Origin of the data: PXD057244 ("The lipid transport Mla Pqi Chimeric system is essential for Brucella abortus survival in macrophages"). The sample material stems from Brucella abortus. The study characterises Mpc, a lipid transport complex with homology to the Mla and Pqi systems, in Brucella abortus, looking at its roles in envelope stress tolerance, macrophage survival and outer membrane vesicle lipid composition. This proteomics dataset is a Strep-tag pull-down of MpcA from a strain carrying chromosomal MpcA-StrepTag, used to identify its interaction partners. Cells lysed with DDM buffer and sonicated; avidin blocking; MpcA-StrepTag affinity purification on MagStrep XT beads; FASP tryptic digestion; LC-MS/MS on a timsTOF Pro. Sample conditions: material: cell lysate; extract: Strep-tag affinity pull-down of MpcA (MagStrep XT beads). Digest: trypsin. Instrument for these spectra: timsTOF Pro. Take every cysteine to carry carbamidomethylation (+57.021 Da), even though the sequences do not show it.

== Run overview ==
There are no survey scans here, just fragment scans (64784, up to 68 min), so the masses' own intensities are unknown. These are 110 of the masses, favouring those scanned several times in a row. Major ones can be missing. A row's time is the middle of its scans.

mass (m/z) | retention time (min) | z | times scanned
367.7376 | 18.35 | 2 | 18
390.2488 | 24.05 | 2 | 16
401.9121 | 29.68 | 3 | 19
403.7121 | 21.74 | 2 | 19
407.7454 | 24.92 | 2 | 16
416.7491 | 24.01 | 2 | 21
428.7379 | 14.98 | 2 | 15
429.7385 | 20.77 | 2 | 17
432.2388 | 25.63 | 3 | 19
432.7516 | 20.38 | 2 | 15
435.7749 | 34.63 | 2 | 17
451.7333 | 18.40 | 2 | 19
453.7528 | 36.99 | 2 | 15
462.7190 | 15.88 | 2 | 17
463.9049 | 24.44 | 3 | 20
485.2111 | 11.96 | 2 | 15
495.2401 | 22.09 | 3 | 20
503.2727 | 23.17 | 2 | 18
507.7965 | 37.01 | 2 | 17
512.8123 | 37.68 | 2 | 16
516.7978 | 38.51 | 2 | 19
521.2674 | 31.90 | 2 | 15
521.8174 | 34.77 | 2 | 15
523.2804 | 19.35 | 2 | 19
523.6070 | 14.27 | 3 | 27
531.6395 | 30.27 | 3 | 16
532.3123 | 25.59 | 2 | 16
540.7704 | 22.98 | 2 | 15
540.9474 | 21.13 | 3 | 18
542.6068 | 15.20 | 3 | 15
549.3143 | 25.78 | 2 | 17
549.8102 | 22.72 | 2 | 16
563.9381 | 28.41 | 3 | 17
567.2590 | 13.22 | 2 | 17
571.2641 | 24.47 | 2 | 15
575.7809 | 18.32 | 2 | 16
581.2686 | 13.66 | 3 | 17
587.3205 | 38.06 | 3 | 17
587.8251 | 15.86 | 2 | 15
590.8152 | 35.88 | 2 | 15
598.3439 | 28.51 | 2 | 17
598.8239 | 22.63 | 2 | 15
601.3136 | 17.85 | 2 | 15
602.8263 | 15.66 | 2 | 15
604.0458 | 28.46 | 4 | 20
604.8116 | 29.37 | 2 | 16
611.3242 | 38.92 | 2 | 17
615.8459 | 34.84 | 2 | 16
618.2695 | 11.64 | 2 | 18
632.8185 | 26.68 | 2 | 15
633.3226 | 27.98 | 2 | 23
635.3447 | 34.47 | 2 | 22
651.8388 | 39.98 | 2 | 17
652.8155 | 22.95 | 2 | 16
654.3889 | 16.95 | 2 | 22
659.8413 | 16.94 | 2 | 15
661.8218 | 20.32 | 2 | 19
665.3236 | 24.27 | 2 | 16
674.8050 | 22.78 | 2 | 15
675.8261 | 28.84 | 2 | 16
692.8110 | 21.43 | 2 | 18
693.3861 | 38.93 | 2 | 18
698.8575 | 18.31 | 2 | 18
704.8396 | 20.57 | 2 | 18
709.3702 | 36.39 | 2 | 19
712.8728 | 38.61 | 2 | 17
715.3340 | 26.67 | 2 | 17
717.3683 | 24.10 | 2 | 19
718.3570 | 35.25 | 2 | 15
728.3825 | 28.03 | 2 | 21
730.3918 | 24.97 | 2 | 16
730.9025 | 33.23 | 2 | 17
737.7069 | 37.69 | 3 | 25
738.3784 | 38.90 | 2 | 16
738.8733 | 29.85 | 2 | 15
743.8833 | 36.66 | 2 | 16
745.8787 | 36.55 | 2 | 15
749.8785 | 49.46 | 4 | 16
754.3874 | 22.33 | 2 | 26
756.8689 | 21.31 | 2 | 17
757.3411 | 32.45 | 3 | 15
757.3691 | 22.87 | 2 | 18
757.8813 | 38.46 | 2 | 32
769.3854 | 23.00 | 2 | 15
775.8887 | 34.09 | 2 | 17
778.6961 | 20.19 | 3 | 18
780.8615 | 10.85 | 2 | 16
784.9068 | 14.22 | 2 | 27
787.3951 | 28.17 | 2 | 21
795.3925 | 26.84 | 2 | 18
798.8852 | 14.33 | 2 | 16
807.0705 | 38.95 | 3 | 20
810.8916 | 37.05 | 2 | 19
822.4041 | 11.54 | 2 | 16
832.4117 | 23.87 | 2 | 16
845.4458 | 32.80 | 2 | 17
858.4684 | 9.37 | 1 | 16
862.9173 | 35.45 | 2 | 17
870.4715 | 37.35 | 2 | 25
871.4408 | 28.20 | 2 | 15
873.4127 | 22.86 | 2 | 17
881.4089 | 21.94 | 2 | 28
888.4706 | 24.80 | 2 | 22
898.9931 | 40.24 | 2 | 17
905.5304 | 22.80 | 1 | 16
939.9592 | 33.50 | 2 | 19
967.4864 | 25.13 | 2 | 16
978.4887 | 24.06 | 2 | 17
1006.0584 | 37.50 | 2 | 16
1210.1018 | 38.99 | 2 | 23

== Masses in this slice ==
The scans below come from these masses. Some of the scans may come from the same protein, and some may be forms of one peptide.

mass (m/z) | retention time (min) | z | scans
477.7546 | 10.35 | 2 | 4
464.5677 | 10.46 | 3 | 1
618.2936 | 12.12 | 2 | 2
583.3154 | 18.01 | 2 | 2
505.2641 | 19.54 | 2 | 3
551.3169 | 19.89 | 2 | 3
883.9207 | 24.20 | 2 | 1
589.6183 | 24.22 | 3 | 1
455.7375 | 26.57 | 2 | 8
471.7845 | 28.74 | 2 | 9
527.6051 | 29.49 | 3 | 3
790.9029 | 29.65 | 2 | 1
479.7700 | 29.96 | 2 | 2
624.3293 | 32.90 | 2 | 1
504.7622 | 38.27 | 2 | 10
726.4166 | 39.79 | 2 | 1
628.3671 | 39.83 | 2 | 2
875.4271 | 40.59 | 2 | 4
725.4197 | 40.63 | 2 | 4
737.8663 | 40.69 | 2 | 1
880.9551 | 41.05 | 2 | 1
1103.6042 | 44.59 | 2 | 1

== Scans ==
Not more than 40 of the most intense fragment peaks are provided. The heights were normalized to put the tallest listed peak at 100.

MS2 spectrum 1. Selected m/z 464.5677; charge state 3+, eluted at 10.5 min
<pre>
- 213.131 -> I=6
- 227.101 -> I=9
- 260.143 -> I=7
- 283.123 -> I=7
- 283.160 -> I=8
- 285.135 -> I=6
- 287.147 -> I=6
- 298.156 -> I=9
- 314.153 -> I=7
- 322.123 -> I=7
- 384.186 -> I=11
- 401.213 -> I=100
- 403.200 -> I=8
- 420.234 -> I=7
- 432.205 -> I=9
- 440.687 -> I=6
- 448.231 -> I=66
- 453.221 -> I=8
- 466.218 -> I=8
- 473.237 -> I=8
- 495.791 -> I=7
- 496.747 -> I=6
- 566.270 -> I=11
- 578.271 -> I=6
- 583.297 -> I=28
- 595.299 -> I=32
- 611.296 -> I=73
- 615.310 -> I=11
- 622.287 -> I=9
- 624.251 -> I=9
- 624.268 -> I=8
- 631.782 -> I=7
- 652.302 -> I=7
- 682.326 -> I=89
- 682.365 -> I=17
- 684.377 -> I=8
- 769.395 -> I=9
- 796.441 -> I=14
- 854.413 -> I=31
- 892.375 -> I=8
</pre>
Leading candidate: RYQYVSGHPER, 0.99
From: Acetylornithine aminotransferase (argD, Q57F57)
Assigned peaks: 401.213 [y3 +PER], 595.299 [y5 +GH], 298.156 [y5²⁺], 682.326 [y6 +S], 448.231 [b3 +RYQ], 611.296 [b4 +Y], 854.413 [b7 +VSG], 384.186 [y3-NH3], 578.271 [y5-NH3], 420.234 [a3], 583.297 [a4], 227.101 [PE internal]

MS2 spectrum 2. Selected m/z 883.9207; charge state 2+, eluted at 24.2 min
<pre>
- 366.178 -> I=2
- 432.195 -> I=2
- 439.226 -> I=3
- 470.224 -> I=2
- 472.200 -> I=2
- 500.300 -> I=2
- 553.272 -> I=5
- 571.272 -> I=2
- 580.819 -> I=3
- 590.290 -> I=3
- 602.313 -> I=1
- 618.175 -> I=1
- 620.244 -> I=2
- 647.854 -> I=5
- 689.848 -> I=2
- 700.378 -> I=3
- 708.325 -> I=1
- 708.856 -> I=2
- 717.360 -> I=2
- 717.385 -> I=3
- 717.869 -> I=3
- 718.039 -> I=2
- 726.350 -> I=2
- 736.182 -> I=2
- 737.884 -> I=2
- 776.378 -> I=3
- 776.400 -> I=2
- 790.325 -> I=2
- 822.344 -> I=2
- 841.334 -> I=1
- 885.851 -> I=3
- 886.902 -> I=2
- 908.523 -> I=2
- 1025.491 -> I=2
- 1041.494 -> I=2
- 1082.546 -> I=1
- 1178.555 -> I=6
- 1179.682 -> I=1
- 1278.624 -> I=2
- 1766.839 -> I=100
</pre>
Leading candidate: TDATTVHPLYDTYNR, 0.90
From: Acetylornithine aminotransferase (argD, Q57F57)
Assigned peaks: 553.272 [y4], 1041.494 [y8], 1178.555 [y9 +H], 689.848 [y11²⁺ +TV], 726.350 [b7], 472.200 [b5-H2O], 571.272 [b6-H2O], 708.325 [b7-H2O], 1766.839 [precursor]

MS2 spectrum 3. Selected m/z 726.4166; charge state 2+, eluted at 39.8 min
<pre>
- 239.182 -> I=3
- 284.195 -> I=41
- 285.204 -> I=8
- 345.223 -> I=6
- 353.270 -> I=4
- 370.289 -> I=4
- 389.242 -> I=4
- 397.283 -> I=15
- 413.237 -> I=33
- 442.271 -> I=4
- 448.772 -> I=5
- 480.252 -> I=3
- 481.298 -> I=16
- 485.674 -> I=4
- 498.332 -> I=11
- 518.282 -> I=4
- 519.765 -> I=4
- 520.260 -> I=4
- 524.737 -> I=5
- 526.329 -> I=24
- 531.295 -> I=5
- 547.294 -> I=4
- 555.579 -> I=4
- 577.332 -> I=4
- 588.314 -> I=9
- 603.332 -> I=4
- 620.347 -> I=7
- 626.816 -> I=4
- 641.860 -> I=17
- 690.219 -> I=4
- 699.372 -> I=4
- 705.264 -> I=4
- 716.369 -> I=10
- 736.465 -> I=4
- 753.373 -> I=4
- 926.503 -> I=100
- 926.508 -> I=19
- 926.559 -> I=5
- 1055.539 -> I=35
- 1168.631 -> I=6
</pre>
Leading candidate: GILLEPIQGEGGLR, 0.99
From: Acetylornithine aminotransferase (argD, Q57F57)
Assigned peaks: 345.223 [y3 +GLR], 531.295 [y5 +EG], 588.314 [y6 +G], 716.369 [y7 +Q], 926.503 [y9 +PI], 1055.539 [y10 +E], 1168.631 [y11 +L], 284.195 [b3 +GIL], 397.283 [b4 +L], 526.329 [b5 +E], 736.465 [b7 +PI], 519.765 [y10-NH3²⁺], 498.332 [a5]

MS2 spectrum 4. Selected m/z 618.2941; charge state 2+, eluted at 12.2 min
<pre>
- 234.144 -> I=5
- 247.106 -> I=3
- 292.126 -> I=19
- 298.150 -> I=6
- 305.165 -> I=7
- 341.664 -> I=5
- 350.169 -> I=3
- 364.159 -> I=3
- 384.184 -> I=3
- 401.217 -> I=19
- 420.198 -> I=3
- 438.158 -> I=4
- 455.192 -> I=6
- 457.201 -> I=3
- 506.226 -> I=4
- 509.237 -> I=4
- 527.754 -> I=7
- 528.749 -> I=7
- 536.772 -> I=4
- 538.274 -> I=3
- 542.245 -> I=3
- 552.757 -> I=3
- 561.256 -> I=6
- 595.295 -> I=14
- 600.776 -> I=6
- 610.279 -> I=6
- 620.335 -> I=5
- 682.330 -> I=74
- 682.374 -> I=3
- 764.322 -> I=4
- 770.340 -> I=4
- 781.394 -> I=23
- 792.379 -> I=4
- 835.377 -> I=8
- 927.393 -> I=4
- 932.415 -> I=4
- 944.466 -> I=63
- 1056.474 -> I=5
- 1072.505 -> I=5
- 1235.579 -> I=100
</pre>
Compared with scan 1, this peptide measures about 156.11 Da lighter. The peaks in common include scan 1's y3, y5, y5²⁺ and y6. Shifted by that mass: that scan's b3 to 292.126 (b2 here), b4 to 455.192 (b3 here).
Leading candidate: YQYVSGHPER, 0.99
From: Acetylornithine aminotransferase (argD, Q57F57)
Assigned peaks: 401.217 [y3 +PER], 538.274 [y4 +H], 595.295 [y5 +G], 298.150 [y5²⁺], 682.330 [y6 +S], 341.664 [y6²⁺], 781.394 [y7 +V], 944.466 [y8 +Y], 1072.505 [y9 +Q], 536.772 [y9²⁺], 292.126 [b2 +YQ], 455.192 [b3 +Y], 835.377 [b7], 932.415 [b8 +P], 384.184 [y3-NH3], 527.754 [y9-H2O²⁺], 438.158 [b3-NH3], 1235.579 [precursor], 350.169 [YVS internal], 364.159 [HPE internal]

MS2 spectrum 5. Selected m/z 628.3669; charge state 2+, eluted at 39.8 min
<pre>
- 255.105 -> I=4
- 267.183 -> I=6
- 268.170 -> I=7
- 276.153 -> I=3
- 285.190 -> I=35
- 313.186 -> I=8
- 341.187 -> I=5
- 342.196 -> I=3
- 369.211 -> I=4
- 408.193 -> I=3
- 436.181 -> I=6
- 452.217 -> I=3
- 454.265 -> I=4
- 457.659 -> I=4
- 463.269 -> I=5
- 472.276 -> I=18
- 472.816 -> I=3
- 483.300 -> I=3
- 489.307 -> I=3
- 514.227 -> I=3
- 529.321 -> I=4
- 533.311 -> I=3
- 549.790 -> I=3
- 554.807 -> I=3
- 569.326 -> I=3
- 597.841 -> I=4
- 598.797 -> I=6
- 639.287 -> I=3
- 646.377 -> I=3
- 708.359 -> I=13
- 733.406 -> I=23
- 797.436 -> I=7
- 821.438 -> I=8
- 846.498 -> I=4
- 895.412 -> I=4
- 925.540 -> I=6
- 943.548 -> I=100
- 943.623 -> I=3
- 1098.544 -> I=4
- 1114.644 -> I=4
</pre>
Leading candidate: AAGIPLSASLLDK, 0.90
From: Hydrolase, haloacid dehalogenase-like family (BruAb1_0511, Q57EN2)
Assigned peaks: 646.377 [y6], 733.406 [y7 +S], 846.498 [y8 +L], 943.548 [y9 +P], 472.276 [y9²⁺], 313.186 [b4], 925.540 [y9-H2O], 463.269 [y9-H2O²⁺], 285.190 [a4], 369.211 [PLSA internal], 569.326 [PLSASL internal]

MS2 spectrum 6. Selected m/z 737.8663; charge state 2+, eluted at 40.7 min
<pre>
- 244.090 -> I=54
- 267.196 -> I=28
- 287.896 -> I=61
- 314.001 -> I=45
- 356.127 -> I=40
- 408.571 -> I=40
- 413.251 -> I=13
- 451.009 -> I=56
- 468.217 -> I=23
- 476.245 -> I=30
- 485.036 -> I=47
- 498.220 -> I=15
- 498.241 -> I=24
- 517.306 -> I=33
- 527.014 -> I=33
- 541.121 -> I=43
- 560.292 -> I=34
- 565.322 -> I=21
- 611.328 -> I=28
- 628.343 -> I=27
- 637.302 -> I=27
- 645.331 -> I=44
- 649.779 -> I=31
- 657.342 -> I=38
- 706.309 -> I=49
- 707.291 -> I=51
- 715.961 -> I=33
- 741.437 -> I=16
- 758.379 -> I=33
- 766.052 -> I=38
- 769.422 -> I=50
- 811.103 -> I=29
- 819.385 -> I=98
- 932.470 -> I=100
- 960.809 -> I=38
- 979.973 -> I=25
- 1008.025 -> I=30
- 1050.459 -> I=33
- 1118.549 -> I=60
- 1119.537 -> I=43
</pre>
Leading candidate: GEGIWLITEDGER, 0.90
From: Acetylornithine aminotransferase (argD, Q57F57)
Assigned peaks: 706.309 [y6], 819.385 [y7 +I], 932.470 [y8 +L], 1118.549 [y9 +W], 244.090 [b3 +GEG], 769.422 [b7]

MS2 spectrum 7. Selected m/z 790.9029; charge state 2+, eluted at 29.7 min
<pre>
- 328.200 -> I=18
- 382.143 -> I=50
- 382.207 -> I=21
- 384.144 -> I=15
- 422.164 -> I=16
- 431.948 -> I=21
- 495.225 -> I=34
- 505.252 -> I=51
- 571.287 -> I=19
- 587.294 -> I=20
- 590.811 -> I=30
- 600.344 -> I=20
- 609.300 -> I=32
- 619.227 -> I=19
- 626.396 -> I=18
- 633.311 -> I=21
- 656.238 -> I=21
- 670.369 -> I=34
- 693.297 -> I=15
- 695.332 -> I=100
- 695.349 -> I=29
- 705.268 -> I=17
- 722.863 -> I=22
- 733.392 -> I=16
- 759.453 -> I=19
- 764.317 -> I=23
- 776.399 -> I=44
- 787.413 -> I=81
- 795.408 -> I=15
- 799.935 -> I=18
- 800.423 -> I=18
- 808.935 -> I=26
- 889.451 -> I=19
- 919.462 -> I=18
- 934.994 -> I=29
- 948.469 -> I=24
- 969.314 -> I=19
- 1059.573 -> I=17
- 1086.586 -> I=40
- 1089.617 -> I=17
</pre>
Leading candidate: DEHILSVGAGDNVVR, 0.90
From: Acetylornithine aminotransferase (argD, Q57F57)
Assigned peaks: 787.413 [y8], 1086.586 [y11 +LSV], 600.344 [y12²⁺ +I], 733.392 [y14²⁺ +EH], 382.143 [b3 +DEH], 495.225 [b4 +I], 695.332 [b6 +LS], 776.399 [b7-H2O]

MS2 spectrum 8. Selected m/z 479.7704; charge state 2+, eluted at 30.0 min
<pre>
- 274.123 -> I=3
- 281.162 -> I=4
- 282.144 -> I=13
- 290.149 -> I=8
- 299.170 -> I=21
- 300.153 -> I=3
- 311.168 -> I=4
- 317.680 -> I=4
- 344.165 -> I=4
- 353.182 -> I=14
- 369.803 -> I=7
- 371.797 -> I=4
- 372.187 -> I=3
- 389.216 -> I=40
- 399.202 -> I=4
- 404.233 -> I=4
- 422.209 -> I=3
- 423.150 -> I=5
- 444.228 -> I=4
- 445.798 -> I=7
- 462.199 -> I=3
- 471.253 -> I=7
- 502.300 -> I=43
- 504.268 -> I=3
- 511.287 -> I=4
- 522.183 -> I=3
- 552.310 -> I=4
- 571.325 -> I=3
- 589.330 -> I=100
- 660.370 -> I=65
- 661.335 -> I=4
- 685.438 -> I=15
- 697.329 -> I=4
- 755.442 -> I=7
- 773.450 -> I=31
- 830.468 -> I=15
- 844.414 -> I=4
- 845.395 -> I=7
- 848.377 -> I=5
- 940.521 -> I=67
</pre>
Leading candidate: QGLASLVDR, 0.99
From: Acetylornithine aminotransferase (argD, Q57F57)
Assigned peaks: 290.149 [y2 +DR], 389.216 [y3 +V], 502.300 [y4 +L], 589.330 [y5 +S], 660.370 [y6 +A], 773.450 [y7 +L], 830.468 [y8 +G], 299.170 [b3 +QGL], 372.187 [y3-NH3], 571.325 [y5-H2O], 755.442 [y7-H2O], 281.162 [b3-H2O], 282.144 [b3-NH3], 353.182 [b4-NH3], 552.310 [b6-H2O], 471.253 [precursor-NH3²⁺]

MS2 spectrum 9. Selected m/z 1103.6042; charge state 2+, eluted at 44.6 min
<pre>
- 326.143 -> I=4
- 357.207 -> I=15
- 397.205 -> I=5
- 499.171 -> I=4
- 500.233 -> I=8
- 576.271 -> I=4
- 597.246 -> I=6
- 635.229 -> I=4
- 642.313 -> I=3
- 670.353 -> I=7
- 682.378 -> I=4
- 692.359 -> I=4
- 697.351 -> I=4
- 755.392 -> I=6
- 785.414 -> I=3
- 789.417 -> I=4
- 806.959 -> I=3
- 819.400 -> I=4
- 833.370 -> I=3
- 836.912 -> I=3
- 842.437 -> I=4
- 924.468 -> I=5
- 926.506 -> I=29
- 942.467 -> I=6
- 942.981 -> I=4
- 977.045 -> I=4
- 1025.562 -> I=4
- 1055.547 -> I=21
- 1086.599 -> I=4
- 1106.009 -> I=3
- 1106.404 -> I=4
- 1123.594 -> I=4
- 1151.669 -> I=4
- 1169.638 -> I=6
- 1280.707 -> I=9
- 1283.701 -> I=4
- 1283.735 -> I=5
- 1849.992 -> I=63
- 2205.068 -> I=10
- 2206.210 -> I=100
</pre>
Compared with scan 3, this peptide measures about 754.38 Da heavier. Recurring here: scan 3's y9 and y10. Shifted by that mass: that scan's b4 to 1151.669 (b12 here), b5 to 1280.707 (b13 here).
Leading candidate: AAITPETAGILLEPIQGEGGLR, 0.60
From: Acetylornithine aminotransferase (argD, Q57F57), if the peptide is right
Assigned peaks: 926.506 [y9], 1055.547 [y10 +E], 1849.992 [y18], 357.207 [b4], 755.392 [b8], 1151.669 [b12], 1280.707 [b13 +E], 2206.210 [precursor]

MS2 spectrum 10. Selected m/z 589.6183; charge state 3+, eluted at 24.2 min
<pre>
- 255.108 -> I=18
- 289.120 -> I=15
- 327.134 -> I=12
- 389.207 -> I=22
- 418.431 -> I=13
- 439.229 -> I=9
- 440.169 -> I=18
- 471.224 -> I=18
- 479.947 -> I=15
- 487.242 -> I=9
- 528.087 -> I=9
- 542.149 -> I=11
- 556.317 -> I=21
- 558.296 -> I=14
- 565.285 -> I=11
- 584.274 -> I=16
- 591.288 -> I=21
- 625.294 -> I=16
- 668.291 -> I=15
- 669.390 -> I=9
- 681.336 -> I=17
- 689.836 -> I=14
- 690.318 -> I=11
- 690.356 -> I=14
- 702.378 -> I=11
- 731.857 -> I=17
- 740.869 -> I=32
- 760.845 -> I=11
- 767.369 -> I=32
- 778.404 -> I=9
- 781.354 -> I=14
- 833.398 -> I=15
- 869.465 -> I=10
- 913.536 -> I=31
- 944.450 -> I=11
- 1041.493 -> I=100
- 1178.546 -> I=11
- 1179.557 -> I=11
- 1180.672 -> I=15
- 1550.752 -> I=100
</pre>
The same neutral mass as scan 2, in a different charge state and at about the same time. Recurring here: scan 2's y8, y9 and y11²⁺.
Leading candidate: TDATTVHPLYDTYNR, 0.99
From: Acetylornithine aminotransferase (argD, Q57F57)
Assigned peaks: 668.291 [y5], 944.450 [y7 +LY], 1041.493 [y8 +P], 1178.546 [y9 +H], 689.836 [y11²⁺ +TV], 1550.752 [y13 +AT], 833.398 [y14²⁺ +D], 681.336 [y11-NH3²⁺], 731.857 [y12-NH3²⁺], 767.369 [y13-NH3²⁺], 439.229 [TTVH internal], 1179.557 [y9+i]

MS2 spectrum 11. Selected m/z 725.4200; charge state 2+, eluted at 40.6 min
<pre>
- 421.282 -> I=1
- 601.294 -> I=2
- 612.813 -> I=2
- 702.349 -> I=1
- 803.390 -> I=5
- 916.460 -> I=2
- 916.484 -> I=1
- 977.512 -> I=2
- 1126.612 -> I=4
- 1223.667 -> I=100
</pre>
Leading candidate: LLPPLITTPEEAR, 0.99
From: Acetylornithine aminotransferase (argD, Q57F57)
Assigned peaks: 601.294 [y5], 702.349 [y6 +T], 803.390 [y7 +T], 916.484 [y8 +I], 1126.612 [y10 +PL], 1223.667 [y11 +P], 421.282 [b4]

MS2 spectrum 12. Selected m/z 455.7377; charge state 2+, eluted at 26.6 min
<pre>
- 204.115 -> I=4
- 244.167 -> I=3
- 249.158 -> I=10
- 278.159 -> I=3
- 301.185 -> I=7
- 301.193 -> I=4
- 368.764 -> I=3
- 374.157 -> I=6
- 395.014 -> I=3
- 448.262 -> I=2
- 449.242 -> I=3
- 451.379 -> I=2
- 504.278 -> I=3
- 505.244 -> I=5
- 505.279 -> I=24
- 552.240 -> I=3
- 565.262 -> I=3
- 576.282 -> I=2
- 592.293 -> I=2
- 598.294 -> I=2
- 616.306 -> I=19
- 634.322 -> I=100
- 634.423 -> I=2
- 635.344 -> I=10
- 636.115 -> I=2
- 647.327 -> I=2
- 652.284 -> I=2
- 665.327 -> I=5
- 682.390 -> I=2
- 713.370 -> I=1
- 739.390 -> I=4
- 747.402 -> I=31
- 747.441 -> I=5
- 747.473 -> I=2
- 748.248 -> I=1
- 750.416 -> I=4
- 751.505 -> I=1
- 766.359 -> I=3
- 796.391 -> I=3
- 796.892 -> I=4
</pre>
Leading candidate: YLEGFGPK, 0.99
From: Acetylornithine aminotransferase (argD, Q57F57)
Assigned peaks: 244.167 [y2 +PK], 301.185 [y3 +G], 448.262 [y4 +F], 505.279 [y5 +G], 634.322 [y6 +E], 747.402 [y7 +L], 616.306 [y6-H2O], 249.158 [a2]

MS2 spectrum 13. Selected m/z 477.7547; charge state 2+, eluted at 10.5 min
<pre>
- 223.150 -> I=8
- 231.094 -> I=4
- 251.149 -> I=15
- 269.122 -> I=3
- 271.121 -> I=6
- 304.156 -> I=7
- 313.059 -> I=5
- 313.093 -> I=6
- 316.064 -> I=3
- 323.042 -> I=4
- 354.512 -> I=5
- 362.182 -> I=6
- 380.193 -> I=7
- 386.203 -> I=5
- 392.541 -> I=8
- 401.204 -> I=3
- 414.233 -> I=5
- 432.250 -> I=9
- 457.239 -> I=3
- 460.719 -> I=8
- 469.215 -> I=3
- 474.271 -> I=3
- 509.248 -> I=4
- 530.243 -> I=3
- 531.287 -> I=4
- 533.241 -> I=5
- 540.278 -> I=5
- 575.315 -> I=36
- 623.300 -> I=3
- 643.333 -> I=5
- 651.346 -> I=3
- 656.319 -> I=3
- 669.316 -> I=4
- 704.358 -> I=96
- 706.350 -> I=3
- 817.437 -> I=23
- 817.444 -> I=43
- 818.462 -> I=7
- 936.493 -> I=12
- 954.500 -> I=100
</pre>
Leading candidate: HIETAVER, 0.99
From: Acetylornithine aminotransferase (argD, Q57F57)
Assigned peaks: 474.271 [y4], 575.315 [y5 +T], 704.358 [y6 +E], 817.444 [y7 +I], 251.149 [b2 +HI], 380.193 [b3 +E], 651.346 [b6 +TAV], 386.203 [y3-NH3], 457.239 [y4-NH3], 362.182 [b3-H2O], 954.500 [precursor], 401.204 [ETAV internal]

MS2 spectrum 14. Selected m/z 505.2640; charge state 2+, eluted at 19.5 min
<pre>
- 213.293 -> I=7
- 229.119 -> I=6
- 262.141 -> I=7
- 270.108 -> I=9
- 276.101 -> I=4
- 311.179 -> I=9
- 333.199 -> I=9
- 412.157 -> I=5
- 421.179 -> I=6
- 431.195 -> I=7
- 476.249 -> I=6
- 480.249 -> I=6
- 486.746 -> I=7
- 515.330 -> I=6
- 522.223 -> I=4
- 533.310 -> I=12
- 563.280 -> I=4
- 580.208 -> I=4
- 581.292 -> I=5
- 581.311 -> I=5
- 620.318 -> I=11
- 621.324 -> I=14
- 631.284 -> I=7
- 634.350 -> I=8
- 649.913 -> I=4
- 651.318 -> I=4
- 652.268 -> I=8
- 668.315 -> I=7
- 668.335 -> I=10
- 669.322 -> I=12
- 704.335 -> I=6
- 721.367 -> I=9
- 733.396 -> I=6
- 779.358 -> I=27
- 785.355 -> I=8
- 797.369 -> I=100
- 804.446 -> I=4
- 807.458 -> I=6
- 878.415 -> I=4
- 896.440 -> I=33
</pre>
Leading candidate: LVESTFADK, 0.99
From: Acetylornithine aminotransferase (argD, Q57F57)
Assigned peaks: 262.141 [y2 +DK], 480.249 [y4 +FA], 581.292 [y5 +T], 668.335 [y6 +S], 797.369 [y7 +E], 896.440 [y8 +V], 563.280 [y5-H2O], 779.358 [y7-H2O], 229.119 [VE internal]

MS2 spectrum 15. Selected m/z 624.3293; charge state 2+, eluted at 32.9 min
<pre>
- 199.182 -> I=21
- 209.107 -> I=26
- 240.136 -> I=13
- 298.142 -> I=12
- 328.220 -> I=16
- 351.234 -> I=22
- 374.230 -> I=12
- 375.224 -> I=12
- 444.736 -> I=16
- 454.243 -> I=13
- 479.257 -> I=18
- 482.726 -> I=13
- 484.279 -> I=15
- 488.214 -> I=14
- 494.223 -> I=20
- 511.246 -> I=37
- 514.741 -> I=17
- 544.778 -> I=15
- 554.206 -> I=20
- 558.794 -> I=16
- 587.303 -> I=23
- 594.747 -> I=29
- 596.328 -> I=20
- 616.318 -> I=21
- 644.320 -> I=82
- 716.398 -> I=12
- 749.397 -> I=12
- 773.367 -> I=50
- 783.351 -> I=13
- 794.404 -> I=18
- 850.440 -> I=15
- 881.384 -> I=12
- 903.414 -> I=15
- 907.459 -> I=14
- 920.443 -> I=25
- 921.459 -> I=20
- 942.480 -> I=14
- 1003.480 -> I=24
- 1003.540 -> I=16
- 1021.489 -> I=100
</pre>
Leading candidate: IITFEGAFHGR, 0.99
From: Acetylornithine aminotransferase (argD, Q57F57)
Assigned peaks: 587.303 [y5], 644.320 [y6 +G], 773.367 [y7 +E], 920.443 [y8 +F], 1021.489 [y9 +T], 511.246 [y9²⁺], 328.220 [b3 +IIT], 903.414 [y8-NH3], 1003.480 [y9-H2O], 558.794 [y10-H2O²⁺], 199.182 [a2]

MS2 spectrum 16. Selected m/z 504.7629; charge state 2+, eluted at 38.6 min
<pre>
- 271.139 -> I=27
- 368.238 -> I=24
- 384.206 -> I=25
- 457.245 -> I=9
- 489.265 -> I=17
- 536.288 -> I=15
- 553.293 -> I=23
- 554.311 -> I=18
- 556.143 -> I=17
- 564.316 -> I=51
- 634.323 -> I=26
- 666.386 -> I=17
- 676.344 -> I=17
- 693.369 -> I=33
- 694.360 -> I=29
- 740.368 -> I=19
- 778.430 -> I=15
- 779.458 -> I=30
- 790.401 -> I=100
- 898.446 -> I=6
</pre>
Leading candidate: AFPEEFLR, 0.90
From: Acetylornithine aminotransferase (argD, Q57F57)
Assigned peaks: 564.316 [y4], 693.369 [y5 +E], 790.401 [y6 +P]

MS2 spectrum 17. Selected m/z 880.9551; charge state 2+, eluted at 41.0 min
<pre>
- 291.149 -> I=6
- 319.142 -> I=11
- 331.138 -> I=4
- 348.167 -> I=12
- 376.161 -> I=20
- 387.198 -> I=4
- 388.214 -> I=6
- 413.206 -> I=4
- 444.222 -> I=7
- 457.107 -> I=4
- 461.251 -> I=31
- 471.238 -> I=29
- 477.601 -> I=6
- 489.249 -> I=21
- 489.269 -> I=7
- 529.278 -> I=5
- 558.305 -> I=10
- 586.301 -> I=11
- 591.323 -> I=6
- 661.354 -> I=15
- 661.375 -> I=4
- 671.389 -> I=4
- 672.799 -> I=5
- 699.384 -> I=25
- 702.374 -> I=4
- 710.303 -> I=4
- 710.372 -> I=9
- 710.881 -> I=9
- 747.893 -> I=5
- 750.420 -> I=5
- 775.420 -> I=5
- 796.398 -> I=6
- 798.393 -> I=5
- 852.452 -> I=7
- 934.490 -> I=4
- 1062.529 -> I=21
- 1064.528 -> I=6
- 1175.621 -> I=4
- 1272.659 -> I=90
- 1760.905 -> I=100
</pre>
Leading candidate: GIGGGFPIGACLATAEAAK, 0.90
From: Acetylornithine aminotransferase (argD, Q57F57)
Assigned peaks: 489.269 [y5], 661.354 [y7 +AT], 1062.529 [y11], 1175.621 [y12 +I], 710.372 [y14²⁺ +FP], 852.452 [y18²⁺], 489.249 [b6], 586.301 [b7 +P], 699.384 [b8 +I], 1272.659 [b14], 471.238 [b6-H2O], 461.251 [a6], 558.305 [a7], 671.389 [a8], 1760.905 [precursor], 319.142 [GGGF internal]

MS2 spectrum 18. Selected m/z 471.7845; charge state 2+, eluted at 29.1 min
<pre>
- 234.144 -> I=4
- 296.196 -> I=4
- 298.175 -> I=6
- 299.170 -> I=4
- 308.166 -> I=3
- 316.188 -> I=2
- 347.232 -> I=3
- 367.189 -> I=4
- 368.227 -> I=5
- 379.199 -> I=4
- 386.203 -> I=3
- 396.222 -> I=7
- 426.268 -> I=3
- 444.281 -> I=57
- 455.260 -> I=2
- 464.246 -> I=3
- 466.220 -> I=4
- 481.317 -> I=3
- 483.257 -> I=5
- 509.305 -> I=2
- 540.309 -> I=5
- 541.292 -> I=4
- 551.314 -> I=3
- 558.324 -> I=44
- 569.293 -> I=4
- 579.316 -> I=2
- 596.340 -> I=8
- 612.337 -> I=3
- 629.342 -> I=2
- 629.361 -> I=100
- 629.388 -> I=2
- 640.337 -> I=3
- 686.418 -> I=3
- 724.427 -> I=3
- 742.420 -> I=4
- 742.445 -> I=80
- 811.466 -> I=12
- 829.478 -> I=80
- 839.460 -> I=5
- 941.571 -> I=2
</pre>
Leading candidate: LSIANPISK, 0.99
From: Acetylornithine aminotransferase (argD, Q57F57)
Assigned peaks: 234.144 [y2 +SK], 347.232 [y3 +I], 444.281 [y4 +P], 558.324 [y5 +N], 629.361 [y6 +A], 742.445 [y7 +I], 829.478 [y8 +S], 596.340 [b6], 426.268 [y4-H2O], 540.309 [y5-H2O], 612.337 [y6-NH3], 811.466 [y8-H2O], 296.196 [b3-H2O], 579.316 [b6-NH3], 298.175 [PIS internal], 299.170 [IAN internal], 386.203 [SIAN internal], 396.222 [IANP internal]

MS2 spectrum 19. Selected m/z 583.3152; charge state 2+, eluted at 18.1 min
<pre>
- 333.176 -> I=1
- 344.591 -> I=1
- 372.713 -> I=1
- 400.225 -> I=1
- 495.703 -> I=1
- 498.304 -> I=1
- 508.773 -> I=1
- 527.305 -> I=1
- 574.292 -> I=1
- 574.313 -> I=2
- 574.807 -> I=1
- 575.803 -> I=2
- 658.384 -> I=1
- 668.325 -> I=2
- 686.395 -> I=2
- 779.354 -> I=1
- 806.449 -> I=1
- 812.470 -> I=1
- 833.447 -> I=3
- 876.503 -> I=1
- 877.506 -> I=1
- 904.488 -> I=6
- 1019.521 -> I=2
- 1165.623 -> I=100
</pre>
Leading candidate: RLVESTFADK, 0.99
From: Acetylornithine aminotransferase (argD, Q57F57)
Assigned peaks: 333.176 [y3 +ADK], 668.325 [y6 +STF], 498.304 [b4], 686.395 [b6 +ST], 833.447 [b7 +F], 904.488 [b8 +A], 1019.521 [b9 +D], 779.354 [y7-H2O], 658.384 [a6], 574.313 [precursor-H2O²⁺], 574.807 [precursor-NH3²⁺], 1165.623 [precursor]

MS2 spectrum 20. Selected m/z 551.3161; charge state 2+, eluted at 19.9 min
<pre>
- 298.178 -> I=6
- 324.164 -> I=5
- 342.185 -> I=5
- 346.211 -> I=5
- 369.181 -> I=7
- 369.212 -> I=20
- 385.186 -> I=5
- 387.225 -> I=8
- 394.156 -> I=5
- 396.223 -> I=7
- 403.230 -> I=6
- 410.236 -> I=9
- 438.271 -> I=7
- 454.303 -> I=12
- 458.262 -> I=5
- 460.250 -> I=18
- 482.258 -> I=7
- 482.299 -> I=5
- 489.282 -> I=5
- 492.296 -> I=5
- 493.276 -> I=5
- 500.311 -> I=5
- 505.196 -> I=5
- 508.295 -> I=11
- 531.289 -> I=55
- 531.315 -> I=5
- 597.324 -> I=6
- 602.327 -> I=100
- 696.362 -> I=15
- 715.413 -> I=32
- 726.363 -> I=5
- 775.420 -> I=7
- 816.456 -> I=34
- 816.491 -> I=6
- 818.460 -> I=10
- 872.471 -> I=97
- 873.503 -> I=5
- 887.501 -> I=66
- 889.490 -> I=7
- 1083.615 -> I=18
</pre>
Leading candidate: TLATIAAGGQAK, 0.99
From: Acetylornithine aminotransferase (argD, Q57F57)
Assigned peaks: 346.211 [y3 +QAK], 403.230 [y4 +G], 460.250 [y5 +G], 531.289 [y6 +A], 602.327 [y7 +A], 715.413 [y8 +I], 816.456 [y9 +T], 887.501 [y10 +A], 387.225 [b4], 500.311 [b5 +I], 369.212 [b4-H2O], 482.299 [b5-H2O]

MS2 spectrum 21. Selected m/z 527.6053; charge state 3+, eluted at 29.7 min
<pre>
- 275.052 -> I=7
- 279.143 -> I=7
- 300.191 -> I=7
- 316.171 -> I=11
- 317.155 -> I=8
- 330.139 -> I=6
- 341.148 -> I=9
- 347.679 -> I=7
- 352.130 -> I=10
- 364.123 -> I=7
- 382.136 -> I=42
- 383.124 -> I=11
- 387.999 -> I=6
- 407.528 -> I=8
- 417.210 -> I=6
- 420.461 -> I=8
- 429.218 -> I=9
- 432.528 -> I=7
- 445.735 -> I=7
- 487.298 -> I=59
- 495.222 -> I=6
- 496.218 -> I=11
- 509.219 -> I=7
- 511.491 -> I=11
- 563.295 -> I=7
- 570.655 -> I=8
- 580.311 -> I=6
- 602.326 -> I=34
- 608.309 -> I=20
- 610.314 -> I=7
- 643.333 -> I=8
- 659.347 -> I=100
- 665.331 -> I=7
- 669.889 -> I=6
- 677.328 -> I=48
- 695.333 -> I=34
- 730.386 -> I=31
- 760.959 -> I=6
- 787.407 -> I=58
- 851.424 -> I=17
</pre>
Same neutral mass as scan 7, in a different charge state and at about the same time. Recurring here: scan 7's b3, b4, b6 and y8.
Leading candidate: DEHILSVGAGDNVVR, 0.99
From: Acetylornithine aminotransferase (argD, Q57F57)
Assigned peaks: 487.298 [y4], 602.326 [y5 +D], 659.347 [y6 +G], 730.386 [y7 +A], 787.407 [y8 +G], 382.136 [b3 +DEH], 495.222 [b4 +I], 608.309 [b5 +L], 695.333 [b6 +S], 851.424 [b8 +VG], 364.123 [b3-H2O], 677.328 [b6-H2O], 417.210 [b8-H2O²⁺], 580.311 [a5], 300.191 [LSV internal]

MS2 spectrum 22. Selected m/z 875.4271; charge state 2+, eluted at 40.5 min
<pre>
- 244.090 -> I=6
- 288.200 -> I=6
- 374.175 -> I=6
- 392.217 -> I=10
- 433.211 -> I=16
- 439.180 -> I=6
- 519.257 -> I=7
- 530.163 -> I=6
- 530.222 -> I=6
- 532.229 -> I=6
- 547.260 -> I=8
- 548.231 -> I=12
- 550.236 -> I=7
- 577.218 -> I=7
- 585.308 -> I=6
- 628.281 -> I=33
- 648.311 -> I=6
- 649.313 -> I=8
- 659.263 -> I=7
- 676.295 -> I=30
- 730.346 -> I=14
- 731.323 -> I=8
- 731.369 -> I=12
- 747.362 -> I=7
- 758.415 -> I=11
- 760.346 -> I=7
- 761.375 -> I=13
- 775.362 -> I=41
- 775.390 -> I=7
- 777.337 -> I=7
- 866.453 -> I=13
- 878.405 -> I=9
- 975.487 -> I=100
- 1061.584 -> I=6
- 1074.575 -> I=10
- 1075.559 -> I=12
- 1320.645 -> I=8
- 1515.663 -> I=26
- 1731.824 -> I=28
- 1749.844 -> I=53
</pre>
Leading candidate: VEGFDQVPFGDEAALR, 0.90
From: Acetylornithine aminotransferase (argD, Q57F57)
Assigned peaks: 288.200 [y2 +LR], 731.369 [y7], 975.487 [y9 +PF], 1074.575 [y10 +V], 761.375 [y14²⁺], 433.211 [b4], 548.231 [b5 +D], 676.295 [b6 +Q], 775.362 [b7 +V], 530.222 [b5-H2O], 659.263 [b6-NH3], 1749.844 [precursor]

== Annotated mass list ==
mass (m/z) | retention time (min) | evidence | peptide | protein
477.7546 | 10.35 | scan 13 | HIETAVER | argD
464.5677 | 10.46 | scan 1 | RYQYVSGHPER | argD
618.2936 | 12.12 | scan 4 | YQYVSGHPER | argD
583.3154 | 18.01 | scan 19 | RLVESTFADK | argD
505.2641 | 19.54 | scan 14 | LVESTFADK | argD
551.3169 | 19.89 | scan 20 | TLATIAAGGQAK | argD
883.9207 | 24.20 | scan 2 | TDATTVHPLYDTYNR | argD
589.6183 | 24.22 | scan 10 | TDATTVHPLYDTYNR | argD
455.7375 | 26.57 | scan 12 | YLEGFGPK | argD
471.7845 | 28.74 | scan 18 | LSIANPISK | argD
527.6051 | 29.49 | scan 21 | DEHILSVGAGDNVVR | argD
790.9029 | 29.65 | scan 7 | DEHILSVGAGDNVVR | argD
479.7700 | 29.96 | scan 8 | QGLASLVDR | argD
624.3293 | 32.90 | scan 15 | IITFEGAFHGR | argD
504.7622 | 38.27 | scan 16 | AFPEEFLR | argD
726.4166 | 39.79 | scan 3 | GILLEPIQGEGGLR | argD
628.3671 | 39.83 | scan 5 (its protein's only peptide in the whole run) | AAGIPLSASLLDK | Hydrolase, haloacid dehalogenase-like family (Q57EN2) (rests on one peptide)
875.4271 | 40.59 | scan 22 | VEGFDQVPFGDEAALR | argD
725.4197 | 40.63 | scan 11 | LLPPLITTPEEAR | argD
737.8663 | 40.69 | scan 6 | GEGIWLITEDGER | argD
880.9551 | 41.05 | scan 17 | GIGGGFPIGACLATAEAAK | argD
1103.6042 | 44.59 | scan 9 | AAITPETAGILLEPIQGEGGLR (uncertain) | argD, if the peptide is right

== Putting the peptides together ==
- Scans 1, 2, 3, 4, 6, 7, 8, 10, 11, 12, 13, 14, 15, 16, 17, 18, 19, 20, 21 and 22: 18 peptides of Acetylornithine aminotransferase (argD, Q57F57). These scans cover residues 2-16, 24-36, 85-94, 114-124, 127-173, 182-203, 249-267, 313-321, 353-380 and 385-401 of its 403 residues. Scan 9 may belong here too.